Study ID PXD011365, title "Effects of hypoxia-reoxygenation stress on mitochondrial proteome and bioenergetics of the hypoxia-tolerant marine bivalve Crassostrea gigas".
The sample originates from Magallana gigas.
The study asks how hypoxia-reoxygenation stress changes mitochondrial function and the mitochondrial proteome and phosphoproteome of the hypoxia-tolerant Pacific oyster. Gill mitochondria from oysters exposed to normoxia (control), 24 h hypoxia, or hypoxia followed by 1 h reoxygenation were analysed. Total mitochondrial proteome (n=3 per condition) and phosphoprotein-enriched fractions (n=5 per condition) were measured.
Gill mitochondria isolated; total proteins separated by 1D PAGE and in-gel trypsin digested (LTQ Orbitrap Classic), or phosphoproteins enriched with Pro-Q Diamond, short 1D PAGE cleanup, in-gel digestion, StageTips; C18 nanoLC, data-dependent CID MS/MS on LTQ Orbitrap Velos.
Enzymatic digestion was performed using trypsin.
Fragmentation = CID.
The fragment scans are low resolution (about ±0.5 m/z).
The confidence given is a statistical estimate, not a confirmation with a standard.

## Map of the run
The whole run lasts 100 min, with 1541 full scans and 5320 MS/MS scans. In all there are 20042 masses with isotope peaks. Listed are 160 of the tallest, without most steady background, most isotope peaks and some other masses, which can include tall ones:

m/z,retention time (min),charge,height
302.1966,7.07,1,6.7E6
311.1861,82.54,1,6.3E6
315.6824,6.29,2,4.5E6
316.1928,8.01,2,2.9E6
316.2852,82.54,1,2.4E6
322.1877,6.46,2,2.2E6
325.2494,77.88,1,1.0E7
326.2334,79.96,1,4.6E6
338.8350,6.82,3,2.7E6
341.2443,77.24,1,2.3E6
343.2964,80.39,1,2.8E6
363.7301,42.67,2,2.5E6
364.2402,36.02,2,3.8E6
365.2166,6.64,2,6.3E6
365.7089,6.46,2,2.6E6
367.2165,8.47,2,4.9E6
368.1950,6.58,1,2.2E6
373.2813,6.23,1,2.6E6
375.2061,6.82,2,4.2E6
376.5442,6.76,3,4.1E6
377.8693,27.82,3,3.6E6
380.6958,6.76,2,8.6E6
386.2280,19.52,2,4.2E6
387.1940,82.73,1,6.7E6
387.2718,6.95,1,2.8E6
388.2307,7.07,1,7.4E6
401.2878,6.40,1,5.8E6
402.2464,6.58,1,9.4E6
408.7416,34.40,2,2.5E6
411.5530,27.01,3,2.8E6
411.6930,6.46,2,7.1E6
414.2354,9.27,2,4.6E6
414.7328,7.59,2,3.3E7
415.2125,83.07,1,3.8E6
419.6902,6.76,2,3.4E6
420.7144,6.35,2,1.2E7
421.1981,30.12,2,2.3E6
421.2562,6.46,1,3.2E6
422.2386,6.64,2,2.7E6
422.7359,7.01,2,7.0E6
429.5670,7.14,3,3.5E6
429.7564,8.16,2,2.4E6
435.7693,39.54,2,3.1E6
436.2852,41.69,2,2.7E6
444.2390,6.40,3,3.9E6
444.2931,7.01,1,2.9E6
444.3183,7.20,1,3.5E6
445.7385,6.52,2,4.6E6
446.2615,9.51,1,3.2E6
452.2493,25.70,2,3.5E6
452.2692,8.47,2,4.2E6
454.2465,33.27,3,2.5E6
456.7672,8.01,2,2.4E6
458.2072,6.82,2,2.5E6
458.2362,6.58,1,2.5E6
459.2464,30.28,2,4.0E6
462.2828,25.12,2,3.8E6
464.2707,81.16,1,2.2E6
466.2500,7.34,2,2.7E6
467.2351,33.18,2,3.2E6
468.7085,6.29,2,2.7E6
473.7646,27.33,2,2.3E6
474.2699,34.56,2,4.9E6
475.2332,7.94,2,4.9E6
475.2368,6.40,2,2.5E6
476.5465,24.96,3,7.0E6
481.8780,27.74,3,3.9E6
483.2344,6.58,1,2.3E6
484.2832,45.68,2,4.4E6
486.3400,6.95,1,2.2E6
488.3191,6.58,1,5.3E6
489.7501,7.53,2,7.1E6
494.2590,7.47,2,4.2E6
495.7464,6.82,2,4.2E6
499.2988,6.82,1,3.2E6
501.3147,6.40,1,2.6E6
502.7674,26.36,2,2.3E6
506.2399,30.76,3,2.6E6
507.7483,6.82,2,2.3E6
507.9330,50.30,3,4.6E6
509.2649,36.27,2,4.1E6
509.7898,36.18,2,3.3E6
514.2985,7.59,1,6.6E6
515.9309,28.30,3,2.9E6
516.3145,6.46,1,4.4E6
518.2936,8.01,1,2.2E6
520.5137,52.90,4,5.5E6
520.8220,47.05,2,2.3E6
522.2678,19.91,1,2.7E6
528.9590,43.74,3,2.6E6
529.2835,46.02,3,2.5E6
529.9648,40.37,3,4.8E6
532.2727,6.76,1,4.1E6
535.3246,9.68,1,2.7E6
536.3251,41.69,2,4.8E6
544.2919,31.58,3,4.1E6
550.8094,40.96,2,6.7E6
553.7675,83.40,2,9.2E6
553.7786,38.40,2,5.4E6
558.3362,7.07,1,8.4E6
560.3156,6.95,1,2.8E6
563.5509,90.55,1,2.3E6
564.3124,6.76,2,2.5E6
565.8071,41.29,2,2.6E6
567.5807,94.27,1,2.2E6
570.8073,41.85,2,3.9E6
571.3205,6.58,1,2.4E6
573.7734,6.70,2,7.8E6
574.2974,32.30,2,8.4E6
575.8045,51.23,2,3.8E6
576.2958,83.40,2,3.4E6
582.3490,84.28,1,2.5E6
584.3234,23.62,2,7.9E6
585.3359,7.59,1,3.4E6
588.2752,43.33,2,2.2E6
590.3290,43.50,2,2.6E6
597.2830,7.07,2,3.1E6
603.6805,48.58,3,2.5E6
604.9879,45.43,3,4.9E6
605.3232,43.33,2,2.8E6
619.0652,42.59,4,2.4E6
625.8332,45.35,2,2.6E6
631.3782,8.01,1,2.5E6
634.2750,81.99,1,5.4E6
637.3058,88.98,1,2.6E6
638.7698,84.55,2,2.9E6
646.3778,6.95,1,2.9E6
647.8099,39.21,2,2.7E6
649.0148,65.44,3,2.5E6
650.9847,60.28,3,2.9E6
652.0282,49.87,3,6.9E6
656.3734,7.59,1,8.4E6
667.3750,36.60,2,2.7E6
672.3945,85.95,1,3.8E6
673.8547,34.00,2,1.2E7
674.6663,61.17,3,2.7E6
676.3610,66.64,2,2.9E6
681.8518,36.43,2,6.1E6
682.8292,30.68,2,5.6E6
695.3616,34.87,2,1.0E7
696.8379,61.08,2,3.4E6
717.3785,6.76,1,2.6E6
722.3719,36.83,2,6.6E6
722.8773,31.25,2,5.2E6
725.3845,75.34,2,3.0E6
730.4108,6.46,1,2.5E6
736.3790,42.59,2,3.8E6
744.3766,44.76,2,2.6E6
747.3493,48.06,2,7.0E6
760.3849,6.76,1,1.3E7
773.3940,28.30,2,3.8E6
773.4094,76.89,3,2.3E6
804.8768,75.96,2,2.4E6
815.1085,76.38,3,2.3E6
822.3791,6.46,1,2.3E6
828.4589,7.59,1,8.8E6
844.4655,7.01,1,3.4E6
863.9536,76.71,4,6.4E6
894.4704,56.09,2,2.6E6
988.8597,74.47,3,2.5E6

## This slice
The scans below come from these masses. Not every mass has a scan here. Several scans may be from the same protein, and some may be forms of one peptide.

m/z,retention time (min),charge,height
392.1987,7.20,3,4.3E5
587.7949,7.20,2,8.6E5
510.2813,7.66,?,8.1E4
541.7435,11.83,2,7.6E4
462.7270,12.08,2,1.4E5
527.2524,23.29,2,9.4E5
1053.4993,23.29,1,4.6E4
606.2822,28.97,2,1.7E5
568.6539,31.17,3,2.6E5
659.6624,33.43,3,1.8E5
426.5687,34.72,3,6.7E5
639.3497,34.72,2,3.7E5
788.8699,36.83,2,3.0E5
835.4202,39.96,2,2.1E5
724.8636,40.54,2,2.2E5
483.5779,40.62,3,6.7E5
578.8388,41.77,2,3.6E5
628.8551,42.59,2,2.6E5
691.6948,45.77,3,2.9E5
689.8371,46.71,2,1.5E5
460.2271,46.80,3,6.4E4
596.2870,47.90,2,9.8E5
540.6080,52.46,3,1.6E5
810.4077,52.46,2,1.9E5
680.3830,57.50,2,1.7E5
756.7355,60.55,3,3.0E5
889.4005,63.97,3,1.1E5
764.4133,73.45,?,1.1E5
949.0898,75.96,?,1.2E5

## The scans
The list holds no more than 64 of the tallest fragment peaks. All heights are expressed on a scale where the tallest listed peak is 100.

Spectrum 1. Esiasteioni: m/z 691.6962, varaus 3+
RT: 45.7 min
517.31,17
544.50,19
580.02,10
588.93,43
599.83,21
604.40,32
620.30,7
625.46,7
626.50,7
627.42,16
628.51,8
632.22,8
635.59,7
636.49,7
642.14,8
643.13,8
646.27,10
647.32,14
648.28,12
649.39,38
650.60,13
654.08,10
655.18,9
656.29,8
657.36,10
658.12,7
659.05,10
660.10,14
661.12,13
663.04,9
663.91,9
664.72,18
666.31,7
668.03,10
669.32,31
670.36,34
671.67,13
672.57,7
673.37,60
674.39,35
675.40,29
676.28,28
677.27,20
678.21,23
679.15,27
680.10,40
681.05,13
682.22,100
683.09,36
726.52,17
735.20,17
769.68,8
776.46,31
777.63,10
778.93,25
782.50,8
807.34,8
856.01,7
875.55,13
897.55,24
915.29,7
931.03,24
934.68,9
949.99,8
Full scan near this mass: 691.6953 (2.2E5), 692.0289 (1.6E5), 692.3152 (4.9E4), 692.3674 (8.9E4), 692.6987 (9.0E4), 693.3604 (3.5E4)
Putative peptide: VLVGKVDADPGM(+15.99)VTASGDGLR
Confidence: very strong
Other possibilities: -
Marked peaks:
517.31 y5
588.93 y12(2+)
599.83 b12(2+)
604.40 y6
646.27 y13(2+)
649.39 b13(2+)
657.36 y7-H2O
675.40 y7
682.22 y14(2+)
776.46 y8
777.63 y8+i
778.93 b16(2+)
782.50 b8
856.01 b18-H2O(2+)
875.55 y9
897.55 b9
931.03 y19(2+)
949.99 b20(2+)

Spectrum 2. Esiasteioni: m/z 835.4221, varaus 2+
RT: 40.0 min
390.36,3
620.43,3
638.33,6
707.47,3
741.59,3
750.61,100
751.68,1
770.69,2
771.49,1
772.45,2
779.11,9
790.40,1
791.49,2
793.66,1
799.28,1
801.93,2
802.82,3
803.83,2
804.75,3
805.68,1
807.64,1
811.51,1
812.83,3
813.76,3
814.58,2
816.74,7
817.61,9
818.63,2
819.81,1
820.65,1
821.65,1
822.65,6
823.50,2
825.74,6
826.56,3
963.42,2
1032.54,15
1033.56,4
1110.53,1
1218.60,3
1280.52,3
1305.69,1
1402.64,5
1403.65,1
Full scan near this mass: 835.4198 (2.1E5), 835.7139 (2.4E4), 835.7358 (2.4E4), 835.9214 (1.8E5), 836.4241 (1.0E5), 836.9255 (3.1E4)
Putative peptide: IGPPSGEPIDTTDSGVK
Confidence: very strong
Other possibilities: -
Marked peaks:
390.36 y4
620.43 b7-H2O
638.33 b7
707.47 y7
741.59 y15-H2O(2+)
750.61 y15(2+)
779.11 y16(2+)
822.65 y8
823.50 y8+i
1032.54 y10
1033.56 y10+i
1218.60 y12
1280.52 b13
1402.64 y14
1403.65 y14+i

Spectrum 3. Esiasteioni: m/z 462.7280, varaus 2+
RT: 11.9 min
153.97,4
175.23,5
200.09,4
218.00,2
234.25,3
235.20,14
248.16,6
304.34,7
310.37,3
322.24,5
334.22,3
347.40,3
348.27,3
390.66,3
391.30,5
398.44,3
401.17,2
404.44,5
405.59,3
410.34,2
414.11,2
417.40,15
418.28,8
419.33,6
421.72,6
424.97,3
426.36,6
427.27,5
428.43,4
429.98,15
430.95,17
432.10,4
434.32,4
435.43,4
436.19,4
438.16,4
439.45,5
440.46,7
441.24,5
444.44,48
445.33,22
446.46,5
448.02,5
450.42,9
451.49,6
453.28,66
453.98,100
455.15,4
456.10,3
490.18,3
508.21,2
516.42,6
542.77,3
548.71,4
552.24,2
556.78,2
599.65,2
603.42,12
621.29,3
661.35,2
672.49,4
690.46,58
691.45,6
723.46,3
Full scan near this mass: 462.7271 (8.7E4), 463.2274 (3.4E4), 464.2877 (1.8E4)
Putative peptide: SM(+15.99)SSVLER
Confidence: very strong
Other possibilities: -
Marked peaks:
175.23 y1
235.20 b2
322.24 b3
391.30 b4-H2O
417.40 y3
453.98 precursor-H2O(2+)
508.21 b5
516.42 y4
603.42 y5
621.29 b6
672.49 y6-H2O
690.46 y6
691.45 y6+i

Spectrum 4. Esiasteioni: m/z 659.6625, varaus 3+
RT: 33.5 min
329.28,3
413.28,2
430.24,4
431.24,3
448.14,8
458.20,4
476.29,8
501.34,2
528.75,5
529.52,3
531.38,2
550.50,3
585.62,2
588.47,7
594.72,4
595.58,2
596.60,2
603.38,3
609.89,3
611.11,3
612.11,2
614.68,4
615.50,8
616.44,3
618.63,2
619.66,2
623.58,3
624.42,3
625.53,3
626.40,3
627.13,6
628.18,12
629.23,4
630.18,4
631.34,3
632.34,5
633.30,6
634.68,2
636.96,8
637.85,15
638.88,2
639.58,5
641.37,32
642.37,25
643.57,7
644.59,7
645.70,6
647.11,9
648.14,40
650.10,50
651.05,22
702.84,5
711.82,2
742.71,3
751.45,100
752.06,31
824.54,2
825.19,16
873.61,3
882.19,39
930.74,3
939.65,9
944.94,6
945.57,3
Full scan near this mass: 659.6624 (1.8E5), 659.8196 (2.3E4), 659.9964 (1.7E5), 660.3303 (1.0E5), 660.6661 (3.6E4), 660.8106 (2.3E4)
Putative peptide: VDNFPAQTSQEGIGEKTR
Confidence: strong
Other possibilities: -
Marked peaks:
329.28 b3
476.29 b4
637.85 b12(2+)
751.45 y14(2+)
825.19 y15(2+)
882.19 y16(2+)
939.65 y17(2+)

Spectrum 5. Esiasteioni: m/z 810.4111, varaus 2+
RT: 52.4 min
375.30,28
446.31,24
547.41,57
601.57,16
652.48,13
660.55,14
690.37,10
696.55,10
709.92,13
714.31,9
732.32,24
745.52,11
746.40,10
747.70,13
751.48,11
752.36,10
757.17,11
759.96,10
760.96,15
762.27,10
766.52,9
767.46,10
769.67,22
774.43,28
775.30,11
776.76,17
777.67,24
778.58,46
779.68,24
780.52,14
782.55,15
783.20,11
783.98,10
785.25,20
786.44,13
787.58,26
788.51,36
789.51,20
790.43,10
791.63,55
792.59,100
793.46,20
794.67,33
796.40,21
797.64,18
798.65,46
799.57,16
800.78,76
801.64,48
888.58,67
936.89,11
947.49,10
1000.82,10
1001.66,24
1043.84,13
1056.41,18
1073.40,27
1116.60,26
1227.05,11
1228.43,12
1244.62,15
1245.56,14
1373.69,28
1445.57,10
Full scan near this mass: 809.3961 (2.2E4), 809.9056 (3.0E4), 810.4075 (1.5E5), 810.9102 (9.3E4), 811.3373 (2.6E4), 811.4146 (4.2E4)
Putative peptide: VM(+15.99)EQDINNLTASIR
Confidence: very strong
Other possibilities: -
Marked peaks:
375.30 y3
446.31 y4
547.41 y5
660.55 y6
714.31 b6-H2O
732.32 b6
760.96 y13(2+)
774.43 y7
775.30 y7+i
888.58 y8
1001.66 y9
1056.41 b9-NH3
1073.40 b9
1116.60 y10
1244.62 y11
1373.69 y12
1445.57 b13

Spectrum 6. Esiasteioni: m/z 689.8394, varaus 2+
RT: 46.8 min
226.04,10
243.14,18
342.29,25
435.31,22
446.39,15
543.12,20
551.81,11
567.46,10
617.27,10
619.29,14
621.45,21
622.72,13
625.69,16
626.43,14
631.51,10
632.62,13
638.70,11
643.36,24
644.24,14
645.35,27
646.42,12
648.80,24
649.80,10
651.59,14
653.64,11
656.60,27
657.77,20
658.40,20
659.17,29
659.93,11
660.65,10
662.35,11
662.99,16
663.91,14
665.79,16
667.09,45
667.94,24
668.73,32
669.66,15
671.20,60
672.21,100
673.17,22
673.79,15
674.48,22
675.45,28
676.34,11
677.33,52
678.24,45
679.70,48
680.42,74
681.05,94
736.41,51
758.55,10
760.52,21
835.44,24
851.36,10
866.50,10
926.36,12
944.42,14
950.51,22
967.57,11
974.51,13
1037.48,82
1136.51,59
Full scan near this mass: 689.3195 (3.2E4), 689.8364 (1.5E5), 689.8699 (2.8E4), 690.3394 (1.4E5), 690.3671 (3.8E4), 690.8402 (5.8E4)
Putative peptide: NQVSDVDSVLM(+15.99)R
Confidence: very strong
Other possibilities: -
Marked peaks:
226.04 b2-NH3
243.14 b2
342.29 b3
435.31 y3
621.45 y5
643.36 b6
681.05 precursor-H2O(2+)
736.41 y6
835.44 y7
944.42 b9
950.51 y8
1037.48 y9
1136.51 y10

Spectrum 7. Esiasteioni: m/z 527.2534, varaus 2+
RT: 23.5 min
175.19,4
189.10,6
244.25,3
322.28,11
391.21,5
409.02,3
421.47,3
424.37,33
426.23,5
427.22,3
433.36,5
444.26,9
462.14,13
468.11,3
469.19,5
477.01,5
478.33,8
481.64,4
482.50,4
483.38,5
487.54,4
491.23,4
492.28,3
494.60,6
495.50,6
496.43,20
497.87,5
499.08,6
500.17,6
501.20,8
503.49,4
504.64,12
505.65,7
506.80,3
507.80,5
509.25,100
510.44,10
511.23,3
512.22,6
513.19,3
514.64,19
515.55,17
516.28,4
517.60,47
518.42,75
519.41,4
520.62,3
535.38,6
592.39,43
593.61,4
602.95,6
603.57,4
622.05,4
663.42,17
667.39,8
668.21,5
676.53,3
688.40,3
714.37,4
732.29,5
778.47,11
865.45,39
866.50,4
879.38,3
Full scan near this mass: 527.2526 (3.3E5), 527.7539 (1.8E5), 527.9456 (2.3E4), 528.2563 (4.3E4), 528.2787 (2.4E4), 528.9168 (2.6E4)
Putative peptide: TSSDAGGGVFR
Confidence: very strong
Other possibilities: -
Marked peaks:
175.19 y1
189.10 b2
322.28 y2
391.21 b4
421.47 y3
424.37 y9-H2O(2+)
444.26 b5-H2O
462.14 b5
478.33 y4
491.23 a6
501.20 b6-H2O
518.42 precursor-H2O(2+)
535.38 y5
592.39 y6
663.42 y7
714.37 b9-H2O
732.29 b9
778.47 y8
865.45 y9
866.50 y9+i
879.38 b10

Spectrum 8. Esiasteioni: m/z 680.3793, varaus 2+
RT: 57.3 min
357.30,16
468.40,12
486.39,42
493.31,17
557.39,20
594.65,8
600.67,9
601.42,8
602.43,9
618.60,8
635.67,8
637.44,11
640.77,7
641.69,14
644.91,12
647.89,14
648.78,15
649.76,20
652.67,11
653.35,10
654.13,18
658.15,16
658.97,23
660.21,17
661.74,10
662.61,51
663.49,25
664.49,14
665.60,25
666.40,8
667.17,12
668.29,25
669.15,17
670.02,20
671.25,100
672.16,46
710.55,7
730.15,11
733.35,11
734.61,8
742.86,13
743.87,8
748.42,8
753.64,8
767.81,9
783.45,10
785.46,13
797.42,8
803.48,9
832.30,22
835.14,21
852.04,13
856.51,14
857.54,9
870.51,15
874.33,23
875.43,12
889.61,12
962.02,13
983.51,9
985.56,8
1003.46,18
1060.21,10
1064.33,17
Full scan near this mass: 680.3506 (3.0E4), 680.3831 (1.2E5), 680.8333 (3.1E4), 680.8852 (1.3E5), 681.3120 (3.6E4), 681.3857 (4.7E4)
Putative peptide: ATGM(+15.99)LSLLAEPLK
Confidence: strong
Other possibilities: -
Marked peaks:
357.30 y3
486.39 y4
557.39 y5
594.65 y11(2+)
644.91 y12(2+)
671.25 precursor-H2O(2+)
783.45 y7
785.46 b8-H2O
803.48 b8
856.51 b9-H2O
857.54 b9-H2O+i
870.51 y8
874.33 b9
875.43 b9+i
983.51 y9
985.56 b10-H2O
1003.46 b10

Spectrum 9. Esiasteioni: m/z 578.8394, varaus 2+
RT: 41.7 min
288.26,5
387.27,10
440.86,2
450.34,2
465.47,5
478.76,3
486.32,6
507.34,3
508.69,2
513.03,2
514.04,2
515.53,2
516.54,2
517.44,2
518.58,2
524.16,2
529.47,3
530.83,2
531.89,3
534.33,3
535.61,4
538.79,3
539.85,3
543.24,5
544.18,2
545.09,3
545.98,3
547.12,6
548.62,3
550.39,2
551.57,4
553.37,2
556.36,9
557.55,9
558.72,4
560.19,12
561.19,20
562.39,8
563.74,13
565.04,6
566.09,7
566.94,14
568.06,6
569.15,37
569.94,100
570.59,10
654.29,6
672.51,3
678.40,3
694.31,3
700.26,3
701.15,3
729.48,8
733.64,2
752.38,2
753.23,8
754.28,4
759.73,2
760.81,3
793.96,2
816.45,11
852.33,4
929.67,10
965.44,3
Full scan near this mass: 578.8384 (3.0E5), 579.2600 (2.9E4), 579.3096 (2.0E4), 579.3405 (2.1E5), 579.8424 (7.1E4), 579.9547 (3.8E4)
Putative peptide: QVLSGDAVVIR
Confidence: very strong
Other possibilities: -
Marked peaks:
288.26 y2
387.27 y3
486.32 y4
569.94 precursor-H2O(2+)
672.51 y6
729.48 y7
752.38 b8-H2O
816.45 y8
929.67 y9

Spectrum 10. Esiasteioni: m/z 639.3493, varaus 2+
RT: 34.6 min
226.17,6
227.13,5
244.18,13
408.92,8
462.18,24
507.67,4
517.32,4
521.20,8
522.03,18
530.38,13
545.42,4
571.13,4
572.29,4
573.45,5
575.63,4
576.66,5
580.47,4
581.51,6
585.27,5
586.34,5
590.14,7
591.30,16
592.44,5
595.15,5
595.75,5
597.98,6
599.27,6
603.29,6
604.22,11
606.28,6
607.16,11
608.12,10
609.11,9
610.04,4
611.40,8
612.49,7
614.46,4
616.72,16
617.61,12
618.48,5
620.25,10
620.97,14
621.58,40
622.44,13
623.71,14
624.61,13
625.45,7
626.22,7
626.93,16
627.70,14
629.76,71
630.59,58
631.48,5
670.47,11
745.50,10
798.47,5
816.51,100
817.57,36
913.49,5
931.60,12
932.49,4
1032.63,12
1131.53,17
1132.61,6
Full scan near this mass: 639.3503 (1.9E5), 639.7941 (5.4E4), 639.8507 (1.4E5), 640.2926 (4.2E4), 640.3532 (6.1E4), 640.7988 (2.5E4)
Putative peptide: AFQDPKPTFVK
Confidence: very strong
Other possibilities: -
Marked peaks:
408.92 y7(2+)
462.18 b4
530.38 y9(2+)
573.45 y5-H2O
591.30 y5
592.44 y5+i
798.47 y7-H2O
816.51 y7
817.57 y7+i
913.49 y8-H2O
931.60 y8
932.49 y8+i
1032.63 b9
1131.53 b10
1132.61 b10+i

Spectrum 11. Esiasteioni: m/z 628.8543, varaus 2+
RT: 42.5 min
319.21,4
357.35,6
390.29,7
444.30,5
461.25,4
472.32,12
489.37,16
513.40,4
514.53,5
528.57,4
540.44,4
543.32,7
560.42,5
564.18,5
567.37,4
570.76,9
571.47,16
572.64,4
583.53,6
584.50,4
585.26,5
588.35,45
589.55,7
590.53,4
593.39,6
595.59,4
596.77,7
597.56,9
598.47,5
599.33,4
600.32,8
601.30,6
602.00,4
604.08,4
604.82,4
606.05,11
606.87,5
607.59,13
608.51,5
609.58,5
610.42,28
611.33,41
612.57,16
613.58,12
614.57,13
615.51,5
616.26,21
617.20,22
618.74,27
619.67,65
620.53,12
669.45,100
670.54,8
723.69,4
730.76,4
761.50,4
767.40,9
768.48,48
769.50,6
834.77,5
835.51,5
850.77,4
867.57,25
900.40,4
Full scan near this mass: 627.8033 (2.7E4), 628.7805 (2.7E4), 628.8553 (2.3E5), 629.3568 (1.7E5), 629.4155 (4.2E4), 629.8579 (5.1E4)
Putative peptide: FGGQVVPNTPLK
Confidence: strong
Other possibilities: -
Marked peaks:
357.35 y3
390.29 b4
461.25 a5
472.32 b5-NH3
489.37 b5
588.35 b6
589.55 b6+i
619.67 precursor-H2O(2+)
669.45 y6
670.54 y6+i
768.48 y7
769.50 y7+i
867.57 y8
900.40 b9

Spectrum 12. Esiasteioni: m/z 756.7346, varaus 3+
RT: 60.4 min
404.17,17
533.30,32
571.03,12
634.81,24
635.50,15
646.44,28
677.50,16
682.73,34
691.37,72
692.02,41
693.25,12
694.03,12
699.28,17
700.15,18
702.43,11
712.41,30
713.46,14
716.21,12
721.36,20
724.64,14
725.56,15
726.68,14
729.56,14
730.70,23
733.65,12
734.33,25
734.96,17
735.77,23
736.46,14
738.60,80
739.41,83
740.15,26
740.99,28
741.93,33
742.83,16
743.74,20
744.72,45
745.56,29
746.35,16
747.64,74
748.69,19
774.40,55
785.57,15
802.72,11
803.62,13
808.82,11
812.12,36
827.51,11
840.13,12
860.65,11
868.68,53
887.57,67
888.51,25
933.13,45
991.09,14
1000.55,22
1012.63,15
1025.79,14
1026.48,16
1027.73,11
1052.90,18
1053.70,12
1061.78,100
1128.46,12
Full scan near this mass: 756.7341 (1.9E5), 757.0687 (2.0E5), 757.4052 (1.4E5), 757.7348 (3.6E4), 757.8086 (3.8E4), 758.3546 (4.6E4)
Putative peptide: GGLKLDDQGQQQLIQLEDAAK
Confidence: very strong
Other possibilities: -
Marked peaks:
404.17 y4
533.30 y5
571.03 b11(2+)
634.81 b12(2+)
646.44 y6
691.37 b13(2+)
699.28 b7
721.36 y13(2+)
774.40 y7
785.57 y14(2+)
812.12 b15(2+)
827.51 b8
868.68 b16(2+)
887.57 y8
888.51 y8+i
933.13 b17(2+)
1000.55 y9
1012.63 b10
1061.78 b20(2+)

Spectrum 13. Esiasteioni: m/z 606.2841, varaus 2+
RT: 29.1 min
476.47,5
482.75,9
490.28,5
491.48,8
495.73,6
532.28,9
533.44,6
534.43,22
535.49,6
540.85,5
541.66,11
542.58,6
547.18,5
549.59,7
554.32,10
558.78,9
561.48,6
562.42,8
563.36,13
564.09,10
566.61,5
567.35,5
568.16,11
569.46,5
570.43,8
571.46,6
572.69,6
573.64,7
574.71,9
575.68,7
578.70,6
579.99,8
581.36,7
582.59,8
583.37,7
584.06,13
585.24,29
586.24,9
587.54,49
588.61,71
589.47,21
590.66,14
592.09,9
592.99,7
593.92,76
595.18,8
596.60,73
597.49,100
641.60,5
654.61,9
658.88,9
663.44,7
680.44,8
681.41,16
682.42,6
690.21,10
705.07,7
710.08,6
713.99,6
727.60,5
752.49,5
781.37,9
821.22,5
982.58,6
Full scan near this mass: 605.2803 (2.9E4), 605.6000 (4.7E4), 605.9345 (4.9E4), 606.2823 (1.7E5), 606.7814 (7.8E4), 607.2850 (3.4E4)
Putative peptide: DNSNTADFVTK
Confidence: strong
Other possibilities: -
Marked peaks:
532.28 b5
585.24 b6-H2O
597.49 precursor-H2O(2+)
680.44 y6
781.37 y7
982.58 y9

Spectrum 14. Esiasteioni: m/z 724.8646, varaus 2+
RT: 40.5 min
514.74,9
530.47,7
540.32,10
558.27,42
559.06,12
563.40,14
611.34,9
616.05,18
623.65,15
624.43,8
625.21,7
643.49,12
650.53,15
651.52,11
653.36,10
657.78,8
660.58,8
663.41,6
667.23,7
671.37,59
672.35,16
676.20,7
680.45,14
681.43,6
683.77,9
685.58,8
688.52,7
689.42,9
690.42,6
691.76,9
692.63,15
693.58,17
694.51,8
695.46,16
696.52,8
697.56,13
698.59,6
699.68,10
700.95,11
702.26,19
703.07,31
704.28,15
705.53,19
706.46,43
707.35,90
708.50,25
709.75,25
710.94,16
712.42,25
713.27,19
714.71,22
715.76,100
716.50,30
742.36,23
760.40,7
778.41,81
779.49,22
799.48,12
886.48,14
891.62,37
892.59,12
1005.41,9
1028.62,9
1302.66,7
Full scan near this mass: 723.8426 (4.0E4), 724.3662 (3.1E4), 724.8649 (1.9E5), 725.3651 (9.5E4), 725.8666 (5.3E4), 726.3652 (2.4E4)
Putative peptide: FADSHIAGSPFTAK
Confidence: very strong
Other possibilities: -
Marked peaks:
540.32 b5-H2O
558.27 b5
563.40 y5
616.05 y12(2+)
653.36 b6-H2O
671.37 b6
672.35 b6+i
689.42 y7-H2O
707.35 y7
708.50 y7+i
715.76 precursor-H2O(2+)
742.36 b7
760.40 y8-H2O
778.41 y8
779.49 y8+i
799.48 b8
886.48 b9
891.62 y9
892.59 y9+i
1028.62 y10
1302.66 b13

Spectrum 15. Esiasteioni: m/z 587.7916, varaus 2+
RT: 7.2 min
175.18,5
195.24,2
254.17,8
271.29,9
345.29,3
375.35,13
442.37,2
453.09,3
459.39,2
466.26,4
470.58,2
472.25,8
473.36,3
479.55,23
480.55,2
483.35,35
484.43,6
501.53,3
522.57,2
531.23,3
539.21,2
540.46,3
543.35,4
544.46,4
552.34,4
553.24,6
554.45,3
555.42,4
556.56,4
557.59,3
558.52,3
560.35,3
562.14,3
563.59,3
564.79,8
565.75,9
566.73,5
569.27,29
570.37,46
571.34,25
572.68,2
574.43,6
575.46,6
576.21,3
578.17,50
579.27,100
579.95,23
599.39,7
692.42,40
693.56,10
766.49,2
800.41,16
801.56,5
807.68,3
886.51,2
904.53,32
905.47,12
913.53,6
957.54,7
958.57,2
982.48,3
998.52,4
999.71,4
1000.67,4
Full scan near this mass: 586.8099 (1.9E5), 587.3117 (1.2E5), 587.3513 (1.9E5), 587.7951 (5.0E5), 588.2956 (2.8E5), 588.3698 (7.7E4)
Putative peptide: NRPDSTELSR
Confidence: strong
Other possibilities: -
Marked peaks:
175.18 y1
254.17 b2-NH3
271.29 b2
375.35 y3
466.26 b4-NH3
483.35 b4
484.43 b4+i
552.34 b5-H2O
553.24 b5-NH3
570.37 b5
579.27 precursor-H2O(2+)
692.42 y6
693.56 y6+i
800.41 b7
801.56 b7+i
886.51 y8-H2O
904.53 y8
905.47 y8+i
913.53 b8
982.48 b9-H2O

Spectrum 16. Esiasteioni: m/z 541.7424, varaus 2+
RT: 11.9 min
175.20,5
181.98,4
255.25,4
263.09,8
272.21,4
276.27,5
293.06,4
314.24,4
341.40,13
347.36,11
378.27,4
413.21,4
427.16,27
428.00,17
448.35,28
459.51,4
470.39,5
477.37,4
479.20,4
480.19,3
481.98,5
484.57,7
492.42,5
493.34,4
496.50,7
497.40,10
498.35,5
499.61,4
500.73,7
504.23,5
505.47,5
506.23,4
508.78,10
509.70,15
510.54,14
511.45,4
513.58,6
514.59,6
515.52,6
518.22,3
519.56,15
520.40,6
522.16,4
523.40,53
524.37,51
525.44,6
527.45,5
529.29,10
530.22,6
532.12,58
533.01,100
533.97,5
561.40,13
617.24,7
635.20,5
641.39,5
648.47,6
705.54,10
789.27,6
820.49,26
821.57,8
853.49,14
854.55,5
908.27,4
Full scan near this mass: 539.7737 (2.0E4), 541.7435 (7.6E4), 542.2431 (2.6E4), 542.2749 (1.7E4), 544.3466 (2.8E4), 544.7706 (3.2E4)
Putative peptide: DM(+15.99)DGSITATR
Confidence: very strong
Other possibilities: -
Marked peaks:
175.20 y1
263.09 b2
276.27 y2
347.36 y3
378.27 b3
448.35 y4
504.23 b5-H2O
522.16 b5
533.01 precursor-H2O(2+)
561.40 y5
617.24 b6-H2O
648.47 y6
705.54 y7
820.49 y8
821.57 y8+i

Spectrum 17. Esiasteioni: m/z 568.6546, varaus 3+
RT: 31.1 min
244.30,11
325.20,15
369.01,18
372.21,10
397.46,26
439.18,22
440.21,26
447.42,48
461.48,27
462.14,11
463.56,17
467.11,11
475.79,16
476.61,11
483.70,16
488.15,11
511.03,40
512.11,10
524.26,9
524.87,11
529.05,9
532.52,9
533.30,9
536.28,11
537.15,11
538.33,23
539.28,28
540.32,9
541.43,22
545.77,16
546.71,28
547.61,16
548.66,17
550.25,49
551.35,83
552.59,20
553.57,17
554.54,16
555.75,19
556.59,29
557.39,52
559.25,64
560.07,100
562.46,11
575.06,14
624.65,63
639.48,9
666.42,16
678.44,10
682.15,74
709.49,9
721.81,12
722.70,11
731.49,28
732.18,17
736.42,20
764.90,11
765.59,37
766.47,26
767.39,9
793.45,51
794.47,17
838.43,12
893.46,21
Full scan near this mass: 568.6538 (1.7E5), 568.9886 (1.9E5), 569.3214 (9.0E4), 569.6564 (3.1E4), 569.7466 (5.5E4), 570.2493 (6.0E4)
Putative peptide: QNVDVQVKGPAPVQPK
Confidence: very strong
Other possibilities: -
Marked peaks:
244.30 y2
372.21 y3
397.46 y8(2+)
439.18 b4-H2O
440.21 b4-NH3
447.42 b8-H2O(2+)
461.48 y9(2+)
511.03 y10(2+)
539.28 b5-NH3
540.32 b5-NH3+i
550.25 y5-H2O
575.06 y11(2+)
624.65 y12(2+)
639.48 y6
682.15 y13(2+)
736.42 y7
793.45 y8
794.47 y8+i

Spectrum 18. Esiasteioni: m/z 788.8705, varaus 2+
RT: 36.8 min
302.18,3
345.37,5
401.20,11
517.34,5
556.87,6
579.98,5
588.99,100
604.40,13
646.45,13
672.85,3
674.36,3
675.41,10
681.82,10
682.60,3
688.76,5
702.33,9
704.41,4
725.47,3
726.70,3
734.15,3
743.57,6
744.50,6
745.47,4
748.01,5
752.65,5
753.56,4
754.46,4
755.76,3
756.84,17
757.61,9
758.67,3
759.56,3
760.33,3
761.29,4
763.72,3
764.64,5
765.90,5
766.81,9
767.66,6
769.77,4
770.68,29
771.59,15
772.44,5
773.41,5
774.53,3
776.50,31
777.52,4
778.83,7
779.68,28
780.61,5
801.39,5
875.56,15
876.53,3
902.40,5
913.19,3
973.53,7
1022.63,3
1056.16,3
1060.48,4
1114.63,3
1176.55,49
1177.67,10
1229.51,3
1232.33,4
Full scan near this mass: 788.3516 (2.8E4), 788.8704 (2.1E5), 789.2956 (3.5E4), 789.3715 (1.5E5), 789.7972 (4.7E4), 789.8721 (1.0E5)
Against scan 1, this peptide measures about 496.34 Da lighter. The peaks in common include that scan's y5, y6, y7, y8, y9, y12(2+), y13(2+) and y14(2+). Shifted by that mass: scan 1's b9 to 401.20 (b4 here).
Putative peptide: VDADPGM(+15.99)VTASGDGLR
Confidence: very strong
Other possibilities: -
Marked peaks:
345.37 y3
401.20 b4
517.34 y5
588.99 y12(2+)
604.40 y6
646.45 y13(2+)
674.36 a7
675.41 y7
681.82 y14(2+)
702.33 b7
776.50 y8
777.52 y8+i
779.68 precursor-H2O(2+)
801.39 b8
875.56 y9
876.53 y9+i
902.40 b9
973.53 b10
1022.63 y10
1060.48 b11
1176.55 y12
1177.67 y12+i

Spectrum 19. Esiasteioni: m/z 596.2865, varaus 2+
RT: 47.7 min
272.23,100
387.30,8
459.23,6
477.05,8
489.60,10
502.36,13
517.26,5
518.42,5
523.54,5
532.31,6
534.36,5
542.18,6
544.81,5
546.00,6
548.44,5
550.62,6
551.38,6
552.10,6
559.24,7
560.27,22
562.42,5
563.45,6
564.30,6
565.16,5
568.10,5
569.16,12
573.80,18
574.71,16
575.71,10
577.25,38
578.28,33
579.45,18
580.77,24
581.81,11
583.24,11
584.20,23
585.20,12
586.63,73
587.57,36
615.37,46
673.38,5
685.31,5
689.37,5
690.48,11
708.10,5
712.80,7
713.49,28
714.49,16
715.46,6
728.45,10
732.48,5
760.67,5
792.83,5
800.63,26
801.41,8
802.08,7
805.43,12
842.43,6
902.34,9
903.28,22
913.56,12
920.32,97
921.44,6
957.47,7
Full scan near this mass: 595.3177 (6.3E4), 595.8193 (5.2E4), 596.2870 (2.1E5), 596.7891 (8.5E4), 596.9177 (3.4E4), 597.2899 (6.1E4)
Putative peptide: FSDNILDDPR
Confidence: very strong
Other possibilities: -
Marked peaks:
272.23 y2
387.30 y3
502.36 y4
559.24 b5-H2O
560.27 b5-NH3
577.25 b5
615.37 y5
673.38 b6-NH3
690.48 b6
728.45 y6
805.43 b7
842.43 y7
902.34 b8-H2O
920.32 b8
921.44 b8+i
957.47 y8

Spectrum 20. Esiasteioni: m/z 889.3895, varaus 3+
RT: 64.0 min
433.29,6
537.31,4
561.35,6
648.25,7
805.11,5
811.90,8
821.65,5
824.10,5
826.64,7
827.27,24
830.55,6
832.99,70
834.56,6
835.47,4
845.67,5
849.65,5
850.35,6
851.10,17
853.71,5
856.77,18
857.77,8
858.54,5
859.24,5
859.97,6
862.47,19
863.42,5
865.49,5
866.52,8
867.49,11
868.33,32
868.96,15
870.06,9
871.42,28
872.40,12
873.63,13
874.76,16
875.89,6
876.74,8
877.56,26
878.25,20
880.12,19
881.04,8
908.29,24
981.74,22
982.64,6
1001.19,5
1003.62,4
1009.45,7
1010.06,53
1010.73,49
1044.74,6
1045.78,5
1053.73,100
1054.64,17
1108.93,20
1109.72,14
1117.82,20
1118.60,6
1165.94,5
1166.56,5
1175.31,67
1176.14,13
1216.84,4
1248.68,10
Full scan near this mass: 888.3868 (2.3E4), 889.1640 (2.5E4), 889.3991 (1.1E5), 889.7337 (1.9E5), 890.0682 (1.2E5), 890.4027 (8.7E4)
Putative peptide: VAM(+15.99)DQSGFDTFAEEIGATQDSM(+15.99)KR
Confidence: strong
Other possibilities: -
Marked peaks:
537.31 y4
561.35 b5
648.25 b6
832.99 y22(3+)
850.35 y15(2+)
856.77 y23(3+)
908.29 y16(2+)
981.74 y17(2+)
1009.45 y9
1010.06 y18(2+)
1053.73 y19(2+)
1117.82 y20(2+)
1175.31 y21(2+)
1248.68 y22(2+)

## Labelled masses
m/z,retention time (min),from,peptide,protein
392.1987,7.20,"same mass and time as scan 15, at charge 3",NRPDSTELSR,Uncharacterized protein yfeX (K1RBF6)
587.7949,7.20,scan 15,NRPDSTELSR,Uncharacterized protein yfeX (K1RBF6)
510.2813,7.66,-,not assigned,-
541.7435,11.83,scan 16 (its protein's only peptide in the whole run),DM(+15.99)DGSITATR,Myosin-I heavy chain (A0A8W8N7M1) (rests on one peptide)
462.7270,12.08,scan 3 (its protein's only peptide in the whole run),SM(+15.99)SSVLER,VWFA domain-containing protein (A0A8W8LS17) (rests on one peptide)
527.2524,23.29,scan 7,TSSDAGGGVFR,Neurexin-4 (K1Q109)
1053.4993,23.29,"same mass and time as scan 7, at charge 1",TSSDAGGGVFR,Neurexin-4 (K1Q109)
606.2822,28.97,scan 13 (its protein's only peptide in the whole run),DNSNTADFVTK,Myosin-Id (A0A8W8MGZ1) (rests on one peptide)
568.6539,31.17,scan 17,QNVDVQVKGPAPVQPK,Filamin-C (K1PW06)
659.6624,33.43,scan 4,VDNFPAQTSQEGIGEKTR,Neurexin-4 (K1Q109)
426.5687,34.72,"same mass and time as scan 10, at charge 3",AFQDPKPTFVK,Neurexin-4 (K1Q109)
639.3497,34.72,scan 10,AFQDPKPTFVK,Neurexin-4 (K1Q109)
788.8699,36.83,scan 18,VDADPGM(+15.99)VTASGDGLR,Filamin-C (K1PW06)
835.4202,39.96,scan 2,IGPPSGEPIDTTDSGVK,Filamin-C (K1PW06)
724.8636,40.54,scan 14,FADSHIAGSPFTAK,Filamin-C (K1PW06)
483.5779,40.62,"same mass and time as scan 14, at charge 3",FADSHIAGSPFTAK,Filamin-C (K1PW06)
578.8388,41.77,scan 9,QVLSGDAVVIR,Staphylococcal nuclease domain-containing protein 1 (A0A8W8JHY1)
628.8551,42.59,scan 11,FGGQVVPNTPLK,Filamin-C (K1PW06)
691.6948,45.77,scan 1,VLVGKVDADPGM(+15.99)VTASGDGLR,Filamin-C (K1PW06)
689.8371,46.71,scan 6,NQVSDVDSVLM(+15.99)R,Membrane-associated protein Hem (A0A8W8N5M6)
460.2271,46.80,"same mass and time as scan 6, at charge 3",NQVSDVDSVLM(+15.99)R,Membrane-associated protein Hem (A0A8W8N5M6)
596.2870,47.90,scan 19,FSDNILDDPR,Neurexin-4 (K1Q109)
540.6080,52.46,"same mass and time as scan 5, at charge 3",VM(+15.99)EQDINNLTASIR,Filamin-C (K1PW06)
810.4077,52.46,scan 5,VM(+15.99)EQDINNLTASIR,Filamin-C (K1PW06)
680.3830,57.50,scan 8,ATGM(+15.99)LSLLAEPLK,Membrane-associated protein Hem (A0A8W8N5M6)
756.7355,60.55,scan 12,GGLKLDDQGQQQLIQLEDAAK,Staphylococcal nuclease domain-containing protein 1 (A0A8W8JHY1)
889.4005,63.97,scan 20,VAM(+15.99)DQSGFDTFAEEIGATQDSM(+15.99)KR,Ankyrin-2 (K1Q086)
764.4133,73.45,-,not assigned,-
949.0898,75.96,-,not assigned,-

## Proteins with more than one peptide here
- Scans 1, 2, 5, 11, 14, 17 and 18: 7 peptides of Filamin-C (CGI_10003521, K1PW06, Magallana gigas). These scans cover residues 1256-1271, 1501-1517, 1982-1993, 2291-2304, 2328-2341 and 2792-2812 of its 3016 residues.
- Scans 4, 7, 10 and 19: 4 peptides of Neurexin-4 (CGI_10021955, K1Q109, Magallana gigas). These scans cover residues 412-422, 923-940, 1156-1165 and 1199-1209 of its 1441 residues.
- Scans 6 and 8: 2 peptides of Membrane-associated protein Hem (A0A8W8N5M6, Magallana gigas). These scans cover residues 260-272 and 951-962 of its 1195 residues.
- Scans 9 and 12: 2 peptides of Staphylococcal nuclease domain-containing protein 1 (A0A8W8JHY1, Magallana gigas). These scans cover residues 15-25 and 128-148 of its 897 residues.